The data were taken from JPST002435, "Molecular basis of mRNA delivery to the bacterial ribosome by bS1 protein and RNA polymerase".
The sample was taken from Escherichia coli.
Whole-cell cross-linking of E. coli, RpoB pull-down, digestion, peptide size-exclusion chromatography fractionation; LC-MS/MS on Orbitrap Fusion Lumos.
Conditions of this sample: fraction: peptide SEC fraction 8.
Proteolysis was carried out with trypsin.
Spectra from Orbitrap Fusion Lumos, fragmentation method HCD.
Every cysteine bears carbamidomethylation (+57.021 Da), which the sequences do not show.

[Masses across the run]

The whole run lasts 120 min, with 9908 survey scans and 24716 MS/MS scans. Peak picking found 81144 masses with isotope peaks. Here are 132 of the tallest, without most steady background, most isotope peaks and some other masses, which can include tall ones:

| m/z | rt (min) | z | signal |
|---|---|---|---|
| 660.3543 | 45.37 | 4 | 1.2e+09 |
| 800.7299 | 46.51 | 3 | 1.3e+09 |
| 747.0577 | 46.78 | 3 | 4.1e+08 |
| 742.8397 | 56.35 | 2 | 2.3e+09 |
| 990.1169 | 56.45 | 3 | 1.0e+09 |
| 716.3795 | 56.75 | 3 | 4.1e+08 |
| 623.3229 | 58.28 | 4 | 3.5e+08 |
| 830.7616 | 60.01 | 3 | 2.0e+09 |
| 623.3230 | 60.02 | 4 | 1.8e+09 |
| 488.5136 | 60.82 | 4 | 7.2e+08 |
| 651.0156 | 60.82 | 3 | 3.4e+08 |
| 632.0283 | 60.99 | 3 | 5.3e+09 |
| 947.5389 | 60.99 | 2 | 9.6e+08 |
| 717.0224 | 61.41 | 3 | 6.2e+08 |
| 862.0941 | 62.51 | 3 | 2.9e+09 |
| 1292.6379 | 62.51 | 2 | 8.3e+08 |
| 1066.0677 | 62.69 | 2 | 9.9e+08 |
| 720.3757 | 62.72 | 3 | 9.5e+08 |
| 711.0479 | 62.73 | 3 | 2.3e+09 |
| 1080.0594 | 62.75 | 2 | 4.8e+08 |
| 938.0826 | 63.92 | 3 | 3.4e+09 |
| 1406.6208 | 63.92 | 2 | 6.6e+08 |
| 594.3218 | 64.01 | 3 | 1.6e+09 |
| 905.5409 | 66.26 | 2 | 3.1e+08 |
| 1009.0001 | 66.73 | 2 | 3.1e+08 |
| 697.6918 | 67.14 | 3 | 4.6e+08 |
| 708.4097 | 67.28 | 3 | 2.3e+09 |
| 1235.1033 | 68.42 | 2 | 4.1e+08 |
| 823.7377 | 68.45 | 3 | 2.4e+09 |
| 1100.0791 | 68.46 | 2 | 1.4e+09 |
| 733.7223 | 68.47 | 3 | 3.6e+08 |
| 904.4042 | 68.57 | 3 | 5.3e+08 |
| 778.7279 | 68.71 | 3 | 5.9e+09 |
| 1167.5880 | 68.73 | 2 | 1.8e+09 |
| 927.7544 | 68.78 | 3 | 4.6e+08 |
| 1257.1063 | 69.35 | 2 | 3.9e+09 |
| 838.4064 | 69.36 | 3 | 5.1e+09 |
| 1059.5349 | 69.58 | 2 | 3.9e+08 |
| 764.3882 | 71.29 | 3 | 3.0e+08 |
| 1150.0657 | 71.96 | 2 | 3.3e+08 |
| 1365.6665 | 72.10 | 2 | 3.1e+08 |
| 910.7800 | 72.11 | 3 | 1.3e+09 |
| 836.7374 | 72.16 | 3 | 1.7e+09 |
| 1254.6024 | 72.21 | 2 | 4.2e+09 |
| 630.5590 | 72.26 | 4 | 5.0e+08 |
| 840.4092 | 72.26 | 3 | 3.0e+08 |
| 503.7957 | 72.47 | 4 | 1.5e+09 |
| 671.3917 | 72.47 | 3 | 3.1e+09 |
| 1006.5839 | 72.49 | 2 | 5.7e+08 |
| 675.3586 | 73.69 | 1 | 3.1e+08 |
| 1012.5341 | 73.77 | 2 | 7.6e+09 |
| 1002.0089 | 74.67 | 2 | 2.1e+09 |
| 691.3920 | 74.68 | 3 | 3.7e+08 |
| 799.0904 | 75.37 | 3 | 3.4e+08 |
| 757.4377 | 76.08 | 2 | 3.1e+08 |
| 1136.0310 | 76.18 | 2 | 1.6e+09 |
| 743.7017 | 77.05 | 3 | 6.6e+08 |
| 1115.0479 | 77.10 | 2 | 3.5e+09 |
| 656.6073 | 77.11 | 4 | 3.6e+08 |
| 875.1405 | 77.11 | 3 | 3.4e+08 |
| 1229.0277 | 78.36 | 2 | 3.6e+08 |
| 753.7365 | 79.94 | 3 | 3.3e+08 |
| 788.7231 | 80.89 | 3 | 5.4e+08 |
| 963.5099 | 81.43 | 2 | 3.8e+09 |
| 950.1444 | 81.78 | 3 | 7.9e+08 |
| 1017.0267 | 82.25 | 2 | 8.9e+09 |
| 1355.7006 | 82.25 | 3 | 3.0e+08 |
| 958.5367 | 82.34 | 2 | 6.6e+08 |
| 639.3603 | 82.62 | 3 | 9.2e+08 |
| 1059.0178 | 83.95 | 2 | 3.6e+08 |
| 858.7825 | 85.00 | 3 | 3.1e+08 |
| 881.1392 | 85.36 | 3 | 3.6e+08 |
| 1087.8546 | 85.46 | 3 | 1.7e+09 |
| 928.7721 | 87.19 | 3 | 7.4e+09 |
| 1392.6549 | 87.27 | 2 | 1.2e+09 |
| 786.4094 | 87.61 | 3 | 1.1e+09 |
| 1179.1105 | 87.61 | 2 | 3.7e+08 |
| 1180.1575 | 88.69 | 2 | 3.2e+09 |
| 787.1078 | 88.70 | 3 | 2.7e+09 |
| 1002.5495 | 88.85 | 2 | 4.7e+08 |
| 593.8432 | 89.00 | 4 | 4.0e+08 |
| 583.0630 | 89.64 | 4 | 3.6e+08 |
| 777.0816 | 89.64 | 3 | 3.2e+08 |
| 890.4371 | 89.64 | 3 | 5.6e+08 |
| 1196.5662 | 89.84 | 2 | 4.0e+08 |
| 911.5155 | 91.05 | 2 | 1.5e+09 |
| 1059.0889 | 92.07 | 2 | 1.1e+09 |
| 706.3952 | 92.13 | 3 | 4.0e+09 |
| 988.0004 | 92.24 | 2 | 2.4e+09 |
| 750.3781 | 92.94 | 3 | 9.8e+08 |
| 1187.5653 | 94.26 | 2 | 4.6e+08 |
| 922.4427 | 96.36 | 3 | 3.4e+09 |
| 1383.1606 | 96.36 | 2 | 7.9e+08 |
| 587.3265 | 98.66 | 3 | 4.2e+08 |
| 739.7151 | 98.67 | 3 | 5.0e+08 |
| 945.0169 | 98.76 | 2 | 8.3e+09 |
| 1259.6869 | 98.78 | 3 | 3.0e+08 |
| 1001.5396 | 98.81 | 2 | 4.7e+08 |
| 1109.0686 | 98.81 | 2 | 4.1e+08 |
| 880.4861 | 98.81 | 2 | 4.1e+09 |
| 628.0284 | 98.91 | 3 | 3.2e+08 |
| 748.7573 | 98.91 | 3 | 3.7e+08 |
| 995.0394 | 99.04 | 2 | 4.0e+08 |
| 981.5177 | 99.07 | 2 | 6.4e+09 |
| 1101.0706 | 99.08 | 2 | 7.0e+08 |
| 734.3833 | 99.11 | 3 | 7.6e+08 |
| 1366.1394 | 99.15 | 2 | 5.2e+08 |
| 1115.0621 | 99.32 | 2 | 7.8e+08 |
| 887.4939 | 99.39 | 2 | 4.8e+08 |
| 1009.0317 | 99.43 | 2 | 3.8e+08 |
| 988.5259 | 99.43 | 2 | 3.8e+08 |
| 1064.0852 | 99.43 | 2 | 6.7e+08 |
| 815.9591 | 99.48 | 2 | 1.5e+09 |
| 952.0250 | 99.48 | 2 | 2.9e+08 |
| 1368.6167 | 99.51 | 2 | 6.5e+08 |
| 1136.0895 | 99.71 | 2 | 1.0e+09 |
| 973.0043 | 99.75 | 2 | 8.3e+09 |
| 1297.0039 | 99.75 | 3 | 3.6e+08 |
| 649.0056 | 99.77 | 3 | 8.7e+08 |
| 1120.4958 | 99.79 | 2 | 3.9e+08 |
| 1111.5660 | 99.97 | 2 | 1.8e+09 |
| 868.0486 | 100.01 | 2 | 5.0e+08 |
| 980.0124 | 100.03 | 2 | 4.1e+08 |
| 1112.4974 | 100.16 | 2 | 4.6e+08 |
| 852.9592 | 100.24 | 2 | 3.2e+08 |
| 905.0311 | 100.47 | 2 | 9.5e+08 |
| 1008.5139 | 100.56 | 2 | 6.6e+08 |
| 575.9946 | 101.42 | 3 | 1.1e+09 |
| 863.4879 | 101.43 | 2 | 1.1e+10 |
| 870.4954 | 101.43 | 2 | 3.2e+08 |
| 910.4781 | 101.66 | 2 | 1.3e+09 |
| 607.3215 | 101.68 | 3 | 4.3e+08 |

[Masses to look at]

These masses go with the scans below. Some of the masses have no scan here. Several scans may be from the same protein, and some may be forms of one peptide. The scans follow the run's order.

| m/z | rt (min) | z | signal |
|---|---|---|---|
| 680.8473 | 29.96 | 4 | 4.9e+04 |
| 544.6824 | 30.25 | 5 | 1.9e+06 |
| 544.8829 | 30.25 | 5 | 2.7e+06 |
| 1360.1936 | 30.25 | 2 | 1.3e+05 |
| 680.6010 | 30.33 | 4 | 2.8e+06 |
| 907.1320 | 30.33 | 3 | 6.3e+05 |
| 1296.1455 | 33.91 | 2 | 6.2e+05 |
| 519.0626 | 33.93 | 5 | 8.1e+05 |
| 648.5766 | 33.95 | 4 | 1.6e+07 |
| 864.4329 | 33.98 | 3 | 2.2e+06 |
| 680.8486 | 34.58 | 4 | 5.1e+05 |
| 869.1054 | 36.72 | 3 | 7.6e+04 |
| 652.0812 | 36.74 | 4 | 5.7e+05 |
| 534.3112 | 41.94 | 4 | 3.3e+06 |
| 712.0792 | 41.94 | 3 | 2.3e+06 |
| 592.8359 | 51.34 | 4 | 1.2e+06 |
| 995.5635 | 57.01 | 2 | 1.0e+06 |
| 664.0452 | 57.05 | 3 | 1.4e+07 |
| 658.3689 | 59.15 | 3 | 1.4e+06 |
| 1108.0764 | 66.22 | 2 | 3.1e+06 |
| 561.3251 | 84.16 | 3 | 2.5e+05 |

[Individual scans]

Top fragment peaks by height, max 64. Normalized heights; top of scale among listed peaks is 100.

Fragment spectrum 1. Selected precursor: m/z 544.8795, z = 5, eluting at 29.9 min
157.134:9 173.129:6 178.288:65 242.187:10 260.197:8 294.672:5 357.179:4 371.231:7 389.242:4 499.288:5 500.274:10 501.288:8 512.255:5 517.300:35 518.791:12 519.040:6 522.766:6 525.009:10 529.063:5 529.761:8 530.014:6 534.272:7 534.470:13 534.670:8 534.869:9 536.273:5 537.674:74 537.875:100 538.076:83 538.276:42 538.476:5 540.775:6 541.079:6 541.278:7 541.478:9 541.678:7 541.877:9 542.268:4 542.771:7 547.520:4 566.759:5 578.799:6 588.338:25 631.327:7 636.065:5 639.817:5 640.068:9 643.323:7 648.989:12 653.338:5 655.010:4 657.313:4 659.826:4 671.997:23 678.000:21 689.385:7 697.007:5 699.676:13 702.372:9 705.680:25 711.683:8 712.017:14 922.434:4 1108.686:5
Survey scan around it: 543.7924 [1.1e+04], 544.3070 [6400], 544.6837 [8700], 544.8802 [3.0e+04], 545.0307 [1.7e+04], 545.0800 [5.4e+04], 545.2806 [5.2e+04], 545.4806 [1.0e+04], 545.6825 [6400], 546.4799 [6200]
Fragment assignments:
260.197 y2
389.242 y3
517.300 y4
588.338 y5
294.672 y5^2
689.385 y6
659.826 y13^2
578.799 b10^2
648.989 b18^3
678.000 b19^3
711.683 b20^3
242.187 y2-H2O
371.231 y3-H2O
499.288 y4-H2O
500.274 y4-NH3
643.323 b11-H2O^2
541.278 p-H2O^5
541.478 p-NH3^5
541.678 p-NH3^5 iso1
541.877 p-NH3^5 iso2
712.017 b20^3 iso1
Candidate sequences: {"KHNLPHNSLN[Deamidated]FVFHGGSGSTAQEIK": 0.30, "KHNLPHN[Deamidated]SLNFVFHGGSGSTAQEIK": 0.30, "KHN[Deamidated]LPHNSLNFVFHGGSGSTAQEIK": 0.25}
Source protein: Fructose-bisphosphate aldolase class 2 (fbaA, P0AB72)

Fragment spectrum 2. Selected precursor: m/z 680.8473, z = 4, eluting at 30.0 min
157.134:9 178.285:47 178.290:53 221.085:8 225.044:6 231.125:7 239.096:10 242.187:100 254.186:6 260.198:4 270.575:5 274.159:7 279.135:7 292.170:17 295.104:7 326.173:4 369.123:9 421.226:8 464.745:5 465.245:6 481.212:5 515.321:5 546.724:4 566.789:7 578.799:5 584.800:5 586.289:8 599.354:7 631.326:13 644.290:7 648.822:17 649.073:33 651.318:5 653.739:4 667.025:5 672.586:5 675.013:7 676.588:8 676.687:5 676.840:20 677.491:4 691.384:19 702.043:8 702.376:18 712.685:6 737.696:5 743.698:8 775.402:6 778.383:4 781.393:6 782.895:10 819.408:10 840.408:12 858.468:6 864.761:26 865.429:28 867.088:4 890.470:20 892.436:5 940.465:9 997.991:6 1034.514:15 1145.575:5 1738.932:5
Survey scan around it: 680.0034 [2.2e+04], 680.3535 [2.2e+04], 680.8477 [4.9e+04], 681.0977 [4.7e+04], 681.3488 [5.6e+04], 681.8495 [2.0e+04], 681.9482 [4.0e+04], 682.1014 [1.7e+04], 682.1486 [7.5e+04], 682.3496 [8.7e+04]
Fragment assignments:
260.198 y2
1034.514 y11
586.289 y12^2
782.895 y15^2
840.408 y16^2
940.465 y18^2
864.761 y24^3
648.822 y24^4
421.226 b7^2
464.745 b8^2
578.799 b10^2
775.402 b13^2
242.187 y2-H2O
651.318 y13-NH3^2
892.436 b16-NH3^2
676.588 p-NH3^4
649.073 y24^4 iso1
676.840 p-NH3^4 iso1
Candidate sequences: {"KHNLPHNSLN[Deamidated]FVFHGGSGSTAQEIK": 0.90}
Source protein: Fructose-bisphosphate aldolase class 2 (fbaA, P0AB72)

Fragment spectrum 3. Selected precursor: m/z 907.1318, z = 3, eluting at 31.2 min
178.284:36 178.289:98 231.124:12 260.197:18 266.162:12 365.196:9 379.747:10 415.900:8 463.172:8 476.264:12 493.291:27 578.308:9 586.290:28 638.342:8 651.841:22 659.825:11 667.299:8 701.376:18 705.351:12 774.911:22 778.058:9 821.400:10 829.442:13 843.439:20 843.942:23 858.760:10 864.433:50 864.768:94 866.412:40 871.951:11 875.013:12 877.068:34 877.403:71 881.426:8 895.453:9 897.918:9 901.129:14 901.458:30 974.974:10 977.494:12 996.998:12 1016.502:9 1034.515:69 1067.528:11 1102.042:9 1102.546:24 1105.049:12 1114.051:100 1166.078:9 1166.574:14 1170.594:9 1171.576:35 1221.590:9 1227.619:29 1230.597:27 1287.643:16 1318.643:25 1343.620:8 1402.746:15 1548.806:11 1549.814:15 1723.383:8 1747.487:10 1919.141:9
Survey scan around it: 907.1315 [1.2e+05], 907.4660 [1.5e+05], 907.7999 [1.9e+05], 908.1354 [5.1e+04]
Compared with scan 2, the neutral mass is about 0.99 Da lighter. Recurring here: that scan's y2, y11 and y12^2. Moved by the same mass, divided by the ion's charge: that scan's b10^2 to 578.308, b13^2 to 774.911, y24^3 to 864.433.
Fragment assignments:
260.197 y2
977.494 y10
1034.515 y11
1171.576 y12
586.290 y12^2
1318.643 y13
659.825 y13^2
996.998 y19^2
1114.051 y21^2
1170.594 y22^2
1227.619 y23^2
864.433 y24^3
266.162 b2
493.291 b4
578.308 b10^2
651.841 b11^2
701.376 b12^2
1548.806 b13
774.911 b13^2
843.439 b14^2
871.951 b15^2
1102.042 b21^2
1166.078 b22^2
1230.597 b23^2
1016.502 y11-H2O
1105.049 y21-H2O^2
1287.643 y24-NH3^2
476.264 b4-NH3
1221.590 b23-H2O^2
901.129 p-H2O^3
901.458 p-NH3^3
365.196 int(HNL)
843.942 b14^2 iso1
864.768 y24^3 iso1
1166.574 b22^2 iso1
1549.814 b13 iso1
Candidate sequences: {"KHNLPHNSLNFVFHGGSGSTAQEIK": 0.99}
Source protein: Fructose-bisphosphate aldolase class 2 (fbaA, P0AB72)

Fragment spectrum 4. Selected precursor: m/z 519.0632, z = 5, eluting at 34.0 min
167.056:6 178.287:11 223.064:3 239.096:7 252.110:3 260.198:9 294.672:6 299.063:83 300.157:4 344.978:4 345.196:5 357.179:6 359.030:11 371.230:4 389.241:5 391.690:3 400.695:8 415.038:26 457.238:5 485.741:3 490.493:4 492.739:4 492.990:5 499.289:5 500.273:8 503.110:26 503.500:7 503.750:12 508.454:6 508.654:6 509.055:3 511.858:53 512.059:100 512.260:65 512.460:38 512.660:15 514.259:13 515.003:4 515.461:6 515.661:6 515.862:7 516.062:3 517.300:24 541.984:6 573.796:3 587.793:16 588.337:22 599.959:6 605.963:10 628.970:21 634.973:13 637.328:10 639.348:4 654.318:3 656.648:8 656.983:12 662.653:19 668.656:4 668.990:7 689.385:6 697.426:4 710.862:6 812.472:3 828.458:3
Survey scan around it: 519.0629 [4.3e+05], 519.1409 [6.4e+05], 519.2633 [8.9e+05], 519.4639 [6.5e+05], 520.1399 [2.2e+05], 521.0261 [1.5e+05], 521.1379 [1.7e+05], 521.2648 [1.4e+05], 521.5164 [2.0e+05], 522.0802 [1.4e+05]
Compared with scan 3, the neutral mass is about 128.09 Da lighter. Shared peaks include that scan's y2. Moved by the same mass, divided by the ion's charge: that scan's b10^2 to 514.259 (b9^2 here), b11^2 to 587.793 (b10^2 here), b12^2 to 637.328 (b11^2 here), b13^2 to 710.862 (b12^2 here).
Fragment assignments:
260.198 y2
389.241 y3
517.300 y4
588.337 y5
294.672 y5^2
689.385 y6
345.196 y6^2
252.110 b2
300.157 b5^2
357.179 b6^2
400.695 b7^2
457.238 b8^2
514.259 b9^2
587.793 b10^2
637.328 b11^2
710.862 b12^2
605.963 b17^3
634.973 b18^3
668.656 b19^3
371.230 y3-H2O
499.289 y4-H2O
500.273 y4-NH3
391.690 b7-H2O^2
515.461 p-H2O^5
515.661 p-NH3^5
515.862 p-NH3^5 iso1
516.062 p-NH3^5 iso2
668.990 b19^3 iso1
Candidate sequences: {"HNLPHNSLNFVFHGGSGSTAQEIK": 0.99}
Source protein: Fructose-bisphosphate aldolase class 2 (fbaA, P0AB72)

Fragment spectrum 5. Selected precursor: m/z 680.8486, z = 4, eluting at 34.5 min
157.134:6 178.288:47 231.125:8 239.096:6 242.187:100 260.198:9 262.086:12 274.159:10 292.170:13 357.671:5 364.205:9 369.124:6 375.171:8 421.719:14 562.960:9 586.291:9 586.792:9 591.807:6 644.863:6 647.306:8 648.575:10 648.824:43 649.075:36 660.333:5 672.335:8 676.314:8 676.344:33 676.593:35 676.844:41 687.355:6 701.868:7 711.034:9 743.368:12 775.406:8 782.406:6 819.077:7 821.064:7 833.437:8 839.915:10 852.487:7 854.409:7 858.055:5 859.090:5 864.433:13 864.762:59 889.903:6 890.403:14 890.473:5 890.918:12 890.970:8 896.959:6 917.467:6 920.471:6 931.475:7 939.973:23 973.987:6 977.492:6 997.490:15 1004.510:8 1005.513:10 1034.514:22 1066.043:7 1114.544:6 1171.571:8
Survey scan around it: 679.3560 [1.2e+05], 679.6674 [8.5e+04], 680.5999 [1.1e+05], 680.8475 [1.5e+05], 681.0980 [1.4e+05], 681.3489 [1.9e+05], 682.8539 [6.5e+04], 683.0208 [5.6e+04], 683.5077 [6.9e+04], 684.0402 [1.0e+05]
Same precursor as scan 2, but 5 min later. A modification may sit on another residue here, which would move the fragments between the two sites. The peaks in common include that scan's b13^2, y2, y11, y12^2, y24^3 and y24^4.
Fragment assignments:
260.198 y2
833.437 y8
920.471 y9
977.492 y10
1034.514 y11
1171.571 y12
586.291 y12^2
839.915 y16^2
939.973 y18^2
997.490 y19^2
1114.544 y21^2
743.368 y21^3
819.077 y23^3
864.762 y24^3
648.824 y24^4
364.205 b6^2
421.719 b7^2
701.868 b12^2
775.406 b13^2
562.960 b14^3
821.064 b23^3
242.187 y2-H2O
676.344 p-H2O^4
676.593 p-NH3^4
586.792 y12^2 iso1
649.075 y24^4 iso1
676.844 p-NH3^4 iso1
Candidate sequences: {"KHNLPHN[Deamidated]SLNFVFHGGSGSTAQEIK": 0.95}
Source protein: Fructose-bisphosphate aldolase class 2 (fbaA, P0AB72)

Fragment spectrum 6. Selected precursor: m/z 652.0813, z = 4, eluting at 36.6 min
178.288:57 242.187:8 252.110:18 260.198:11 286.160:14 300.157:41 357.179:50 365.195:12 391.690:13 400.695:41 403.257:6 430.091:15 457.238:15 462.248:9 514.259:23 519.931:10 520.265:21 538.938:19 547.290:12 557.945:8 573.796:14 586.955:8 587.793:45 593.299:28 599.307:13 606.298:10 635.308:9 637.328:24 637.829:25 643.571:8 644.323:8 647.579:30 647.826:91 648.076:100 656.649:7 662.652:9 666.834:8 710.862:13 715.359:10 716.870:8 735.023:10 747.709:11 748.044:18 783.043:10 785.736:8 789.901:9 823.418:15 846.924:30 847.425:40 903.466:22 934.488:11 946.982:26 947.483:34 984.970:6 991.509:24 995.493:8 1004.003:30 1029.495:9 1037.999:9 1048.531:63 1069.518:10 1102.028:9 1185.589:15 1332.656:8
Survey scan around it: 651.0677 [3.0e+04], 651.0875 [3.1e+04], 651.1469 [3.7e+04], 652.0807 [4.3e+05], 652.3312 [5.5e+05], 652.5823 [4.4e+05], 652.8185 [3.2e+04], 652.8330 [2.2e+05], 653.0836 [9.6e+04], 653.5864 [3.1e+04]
Relative to scan 4, the neutral mass is about 14.02 Da heavier. Shared peaks include that scan's b6^2, b7^2, b8^2, b9^2, b10^2, b11^2, b12^2 and y2. Moved by the same mass: that scan's y3 to 403.257.
Fragment assignments:
260.198 y2
403.257 y3
934.488 y9
991.509 y10
1048.531 y11
1185.589 y12
593.299 y12^2
1332.656 y13
666.834 y13^2
789.901 y15^2
846.924 y16^2
903.466 y17^2
946.982 y18^2
1004.003 y19^2
715.359 y20^3
747.709 y21^3
823.418 y23^3
252.110 b2
365.195 b3
462.248 b4
599.307 b5
300.157 b5^2
357.179 b6^2
400.695 b7^2
457.238 b8^2
514.259 b9^2
587.793 b10^2
637.328 b11^2
710.862 b12^2
519.931 b13^3
538.938 b14^3
557.945 b15^3
586.955 b16^3
1037.999 b20^2
1102.028 b21^2
735.023 b21^3
242.187 y2-H2O
995.493 y19-NH3^2
391.690 b7-H2O^2
1029.495 b20-NH3^2
647.579 p-H2O^4
647.826 p-NH3^4
637.829 b11^2 iso1
648.076 p-NH3^4 iso1
748.044 y21^3 iso1
847.425 y16^2 iso1
947.483 y18^2 iso1
Candidate sequences: {"HNLPHNSLNFVFHGGSGSTAQE[Methyl]IK": 0.90}
Source protein: Fructose-bisphosphate aldolase class 2 (fbaA, P0AB72)

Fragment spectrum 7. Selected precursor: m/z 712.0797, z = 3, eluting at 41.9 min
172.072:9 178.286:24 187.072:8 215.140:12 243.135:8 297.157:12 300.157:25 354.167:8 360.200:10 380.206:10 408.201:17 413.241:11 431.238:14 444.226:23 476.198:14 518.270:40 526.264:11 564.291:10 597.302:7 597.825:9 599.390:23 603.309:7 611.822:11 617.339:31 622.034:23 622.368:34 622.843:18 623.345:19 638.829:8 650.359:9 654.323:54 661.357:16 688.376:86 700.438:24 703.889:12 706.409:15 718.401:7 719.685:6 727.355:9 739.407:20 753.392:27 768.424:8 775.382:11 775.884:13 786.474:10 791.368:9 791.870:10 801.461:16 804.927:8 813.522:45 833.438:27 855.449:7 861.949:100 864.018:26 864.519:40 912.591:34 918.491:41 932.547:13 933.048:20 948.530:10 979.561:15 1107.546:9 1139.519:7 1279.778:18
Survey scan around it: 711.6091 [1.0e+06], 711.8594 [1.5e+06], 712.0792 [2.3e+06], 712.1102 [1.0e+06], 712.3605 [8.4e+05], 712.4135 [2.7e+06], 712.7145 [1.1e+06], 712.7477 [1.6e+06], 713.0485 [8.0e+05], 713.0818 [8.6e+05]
Fragment assignments:
599.390 y5
700.438 y6
813.522 y7
912.591 y8
1279.778 y12
864.018 y16^2
932.547 y17^2
622.034 y17^3
172.072 b2
408.201 b4
564.291 b6
727.355 b7
855.449 b8
611.822 b12^2
661.357 b13^2
768.424 b15^2
603.309 b12-NH3^2
380.206 a4
706.409 p-NH3^3
300.157 int(TPT)
413.241 int(LTPT)
622.368 y17^3 iso1
864.519 y16^2 iso1
933.048 y17^2 iso1
Candidate sequences: {"GNVHGVYKPGNVVLTPTILR": 0.99}
Source protein: Fructose-bisphosphate aldolase class 2 (fbaA, P0AB72)

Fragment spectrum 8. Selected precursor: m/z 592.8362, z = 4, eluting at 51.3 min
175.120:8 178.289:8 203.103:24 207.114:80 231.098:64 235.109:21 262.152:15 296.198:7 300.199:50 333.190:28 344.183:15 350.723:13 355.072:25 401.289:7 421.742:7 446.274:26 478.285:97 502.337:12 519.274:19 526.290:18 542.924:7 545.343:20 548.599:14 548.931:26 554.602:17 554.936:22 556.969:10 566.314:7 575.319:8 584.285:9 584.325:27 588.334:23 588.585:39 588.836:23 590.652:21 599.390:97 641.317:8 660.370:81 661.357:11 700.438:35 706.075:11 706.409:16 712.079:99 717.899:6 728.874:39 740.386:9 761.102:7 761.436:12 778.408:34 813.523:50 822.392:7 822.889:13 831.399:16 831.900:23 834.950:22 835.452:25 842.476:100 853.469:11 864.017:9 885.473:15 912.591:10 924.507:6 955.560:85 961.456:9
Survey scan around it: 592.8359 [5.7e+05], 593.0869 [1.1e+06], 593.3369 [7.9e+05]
Against scan 7, the neutral mass is about 234.10 Da heavier. The peaks in common include scan 7's y5, y6, y7, y8 and y16^2. Moved by the same mass, divided by the ion's charge: scan 7's b7 to 961.456 (b9 here), b12^2 to 728.874 (b14^2 here), b13^2 to 778.408 (b15^2 here), b15^2 to 885.473 (b17^2 here).
Fragment assignments:
175.120 y1
401.289 y3
502.337 y4
599.390 y5
300.199 y5^2
700.438 y6
350.723 y6^2
813.523 y7
912.591 y8
864.017 y16^2
712.079 y20^3
761.102 y21^3
235.109 b2
961.456 b9
728.874 b14^2
778.408 b15^2
519.274 b15^3
834.950 b16^2
556.969 b16^3
885.473 b17^2
590.652 b17^3
207.114 a2
588.334 p-H2O^4
588.585 p-NH3^4
588.836 p-NH3^4 iso1
761.436 y21^3 iso1
835.452 b16^2 iso1
Candidate sequences: {"SFGNVHGVYKPGNVVLTPTILR": 0.99}
Source protein: Fructose-bisphosphate aldolase class 2 (fbaA, P0AB72)

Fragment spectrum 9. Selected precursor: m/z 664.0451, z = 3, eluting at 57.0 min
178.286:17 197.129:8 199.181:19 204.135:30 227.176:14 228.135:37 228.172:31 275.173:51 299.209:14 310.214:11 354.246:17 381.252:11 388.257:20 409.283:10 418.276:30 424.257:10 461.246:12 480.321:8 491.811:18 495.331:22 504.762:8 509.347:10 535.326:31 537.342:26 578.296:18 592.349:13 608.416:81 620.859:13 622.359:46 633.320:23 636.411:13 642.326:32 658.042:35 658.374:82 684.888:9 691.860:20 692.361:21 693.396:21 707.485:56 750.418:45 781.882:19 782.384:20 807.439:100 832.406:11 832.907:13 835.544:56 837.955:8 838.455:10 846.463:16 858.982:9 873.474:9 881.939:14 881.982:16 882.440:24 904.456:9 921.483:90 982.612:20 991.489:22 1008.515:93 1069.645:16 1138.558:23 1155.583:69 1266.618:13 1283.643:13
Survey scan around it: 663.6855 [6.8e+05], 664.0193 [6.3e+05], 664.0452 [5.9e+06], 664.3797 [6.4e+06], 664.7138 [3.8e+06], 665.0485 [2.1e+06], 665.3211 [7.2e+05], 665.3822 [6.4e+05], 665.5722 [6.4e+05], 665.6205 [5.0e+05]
Fragment assignments:
204.135 y2
275.173 y3
388.257 y4
535.326 y5
622.359 y6
693.396 y7
750.418 y8
807.439 y9
921.483 y10
461.246 y10^2
1008.515 y11
504.762 y11^2
1155.583 y12
578.296 y12^2
1283.643 y13
642.326 y13^2
691.860 y14^2
846.463 y17^2
881.982 y18^2
228.172 b2
299.209 b3
495.331 b5
608.416 b6
707.485 b7
354.246 b7^2
835.544 b8
418.276 b8^2
982.612 b9
491.811 b9^2
1069.645 b10
592.349 b11^2
620.859 b12^2
684.888 b14^2
904.456 y10-NH3
991.489 y11-NH3
1138.558 y12-NH3
1266.618 y13-NH3
633.320 y13-H2O^2
837.955 y17-NH3^2
873.474 y18-NH3^2
658.042 p-H2O^3
658.374 p-NH3^3
197.129 int(PV)
228.135 int(VQ)
310.214 int(PVI)
381.252 int(APVI)
409.283 int(PVIV)
537.342 int(PVIVQ)
692.361 y14^2 iso1
838.455 y17-NH3^2 iso1
Candidate sequences: {"VKAPVIVQFSNGGASFIAGK": 0.99}
Source protein: Fructose-bisphosphate aldolase class 2 (fbaA, P0AB72)

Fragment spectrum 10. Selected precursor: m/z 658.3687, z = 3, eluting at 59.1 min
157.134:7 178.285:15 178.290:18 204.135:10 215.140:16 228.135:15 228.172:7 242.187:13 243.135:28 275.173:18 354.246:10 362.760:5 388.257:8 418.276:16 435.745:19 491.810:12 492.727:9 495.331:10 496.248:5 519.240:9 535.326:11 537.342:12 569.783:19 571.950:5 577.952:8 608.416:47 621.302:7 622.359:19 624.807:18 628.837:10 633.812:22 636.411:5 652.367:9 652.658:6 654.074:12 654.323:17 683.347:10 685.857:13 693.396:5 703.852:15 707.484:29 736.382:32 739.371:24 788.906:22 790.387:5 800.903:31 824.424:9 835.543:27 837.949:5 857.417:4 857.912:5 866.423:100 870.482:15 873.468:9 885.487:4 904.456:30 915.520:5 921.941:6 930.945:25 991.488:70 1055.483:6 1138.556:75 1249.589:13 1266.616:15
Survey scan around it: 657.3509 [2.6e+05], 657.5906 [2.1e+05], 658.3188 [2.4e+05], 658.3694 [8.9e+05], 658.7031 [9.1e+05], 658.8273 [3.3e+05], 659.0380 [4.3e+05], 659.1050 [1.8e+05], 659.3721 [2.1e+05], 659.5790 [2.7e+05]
Compared with scan 9, this peptide measures about 17.03 Da lighter. Shared peaks include that scan's b8^2, b9^2, y2, y3, y4, y5, y6 and y7. Shifted by that mass, divided by the ion's charge: scan 9's y10 to 904.456, y11 to 991.488, y11^2 to 496.248, y12 to 1138.556, y12^2 to 569.783.
Fragment assignments:
204.135 y2
275.173 y3
388.257 y4
535.326 y5
622.359 y6
693.396 y7
904.456 y10
991.488 y11
496.248 y11^2
1138.556 y12
569.783 y12^2
1266.616 y13
633.812 y13^2
683.347 y14^2
837.949 y17^2
873.468 y18^2
228.172 b2
495.331 b5
608.416 b6
707.484 b7
354.246 b7^2
835.543 b8
418.276 b8^2
491.810 b9^2
885.487 b18^2
1249.589 y13-NH3
624.807 y13-H2O^2
652.367 p-H2O^3
228.135 int(VQ)
537.342 int(PVIVQ)
Candidate sequences: {"VKAPVIVQFSN[Ammonia-loss]GGASFIAGK": 0.70}
Source protein: Fructose-bisphosphate aldolase class 2 (fbaA, P0AB72), if the peptide is right

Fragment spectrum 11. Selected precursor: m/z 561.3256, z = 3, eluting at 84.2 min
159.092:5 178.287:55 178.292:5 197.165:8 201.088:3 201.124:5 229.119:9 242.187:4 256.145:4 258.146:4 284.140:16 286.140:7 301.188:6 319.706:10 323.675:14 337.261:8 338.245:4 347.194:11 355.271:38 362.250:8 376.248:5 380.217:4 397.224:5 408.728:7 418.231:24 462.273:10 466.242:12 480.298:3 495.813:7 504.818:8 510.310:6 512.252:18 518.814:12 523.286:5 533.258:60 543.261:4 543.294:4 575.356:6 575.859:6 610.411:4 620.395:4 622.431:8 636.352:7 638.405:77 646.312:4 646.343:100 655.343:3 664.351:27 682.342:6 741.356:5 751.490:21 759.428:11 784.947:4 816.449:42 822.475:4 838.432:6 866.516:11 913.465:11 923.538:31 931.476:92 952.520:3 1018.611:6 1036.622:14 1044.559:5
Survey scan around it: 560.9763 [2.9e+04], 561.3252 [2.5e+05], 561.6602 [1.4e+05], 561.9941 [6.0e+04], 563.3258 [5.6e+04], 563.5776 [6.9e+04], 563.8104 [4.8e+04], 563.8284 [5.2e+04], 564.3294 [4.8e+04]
Fragment assignments:
347.194 y3
418.231 y4
533.258 y5
646.343 y6
323.675 y6^2
759.428 y7
380.217 y7^2
816.449 y8
408.728 y8^2
931.476 y9
466.242 y9^2
1044.559 y10
664.351 y12^2
242.187 b2
355.271 b3
638.405 b5
319.706 b5^2
751.490 b6
376.248 b6^2
866.516 b7
923.538 b8
462.273 b8^2
1036.622 b9
518.814 b9^2
575.356 b10^2
913.465 y9-H2O
655.343 y12-H2O^2
337.261 b3-H2O
338.245 b3-NH3
620.395 b5-H2O
1018.611 b9-H2O
610.411 a5
201.088 int(GE[Methyl])
201.124 int(ID-CO)
229.119 int(ID)
256.145 int(PW-CO)
284.140 int(PW)
286.140 int(IDG)
397.224 int(LPW)
510.310 int(LLPW)
512.252 int(PWID)
159.092 imm(W)
575.859 b10^2 iso1
Candidate sequences: {"KLLPWIDGLLDAGE[Methyl]K": 0.80}
Source protein: Fructose-bisphosphate aldolase class 2 (fbaA, P0AB72), if the peptide is right

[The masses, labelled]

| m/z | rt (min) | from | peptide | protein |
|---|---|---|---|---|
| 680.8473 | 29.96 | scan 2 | KHNLPHNSLN[Deamidated]FVFHGGSGSTAQEIK | fbaA |
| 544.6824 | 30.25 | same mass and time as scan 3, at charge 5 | KHNLPHNSLNFVFHGGSGSTAQEIK | fbaA |
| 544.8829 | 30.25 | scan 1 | KHNLPHNSLN[Deamidated]FVFHGGSGSTAQEIK (site uncertain) | fbaA |
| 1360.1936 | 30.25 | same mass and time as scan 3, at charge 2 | KHNLPHNSLNFVFHGGSGSTAQEIK | fbaA |
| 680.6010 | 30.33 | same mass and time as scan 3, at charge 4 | KHNLPHNSLNFVFHGGSGSTAQEIK | fbaA |
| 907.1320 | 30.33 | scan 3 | KHNLPHNSLNFVFHGGSGSTAQEIK | fbaA |
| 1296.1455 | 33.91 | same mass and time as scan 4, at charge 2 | HNLPHNSLNFVFHGGSGSTAQEIK | fbaA |
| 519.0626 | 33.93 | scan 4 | HNLPHNSLNFVFHGGSGSTAQEIK | fbaA |
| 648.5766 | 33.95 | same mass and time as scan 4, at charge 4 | HNLPHNSLNFVFHGGSGSTAQEIK | fbaA |
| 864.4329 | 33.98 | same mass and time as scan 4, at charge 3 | HNLPHNSLNFVFHGGSGSTAQEIK | fbaA |
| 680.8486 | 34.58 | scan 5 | KHNLPHN[Deamidated]SLNFVFHGGSGSTAQEIK | fbaA |
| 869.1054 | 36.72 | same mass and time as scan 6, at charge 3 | HNLPHNSLNFVFHGGSGSTAQE[Methyl]IK | fbaA |
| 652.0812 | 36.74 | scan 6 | HNLPHNSLNFVFHGGSGSTAQE[Methyl]IK | fbaA |
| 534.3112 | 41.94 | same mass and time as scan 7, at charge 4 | GNVHGVYKPGNVVLTPTILR | fbaA |
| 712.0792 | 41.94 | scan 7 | GNVHGVYKPGNVVLTPTILR | fbaA |
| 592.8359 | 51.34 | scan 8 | SFGNVHGVYKPGNVVLTPTILR | fbaA |
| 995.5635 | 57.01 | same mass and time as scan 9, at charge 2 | VKAPVIVQFSNGGASFIAGK | fbaA |
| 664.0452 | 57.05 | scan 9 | VKAPVIVQFSNGGASFIAGK | fbaA |
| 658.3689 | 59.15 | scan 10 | VKAPVIVQFSN[Ammonia-loss]GGASFIAGK (uncertain) | fbaA, if the peptide is right |
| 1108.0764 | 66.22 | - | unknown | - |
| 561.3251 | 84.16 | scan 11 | KLLPWIDGLLDAGE[Methyl]K (uncertain) | fbaA, if the peptide is right |

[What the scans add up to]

- Scans 1, 2, 3, 4, 5, 6, 7, 8 and 9: 5 peptides of Fructose-bisphosphate aldolase class 2 (fbaA, P0AB72). These scans cover residues 53-72, 222-243 and 252-276 of its 359 residues. Scans 10 and 11 may belong here too.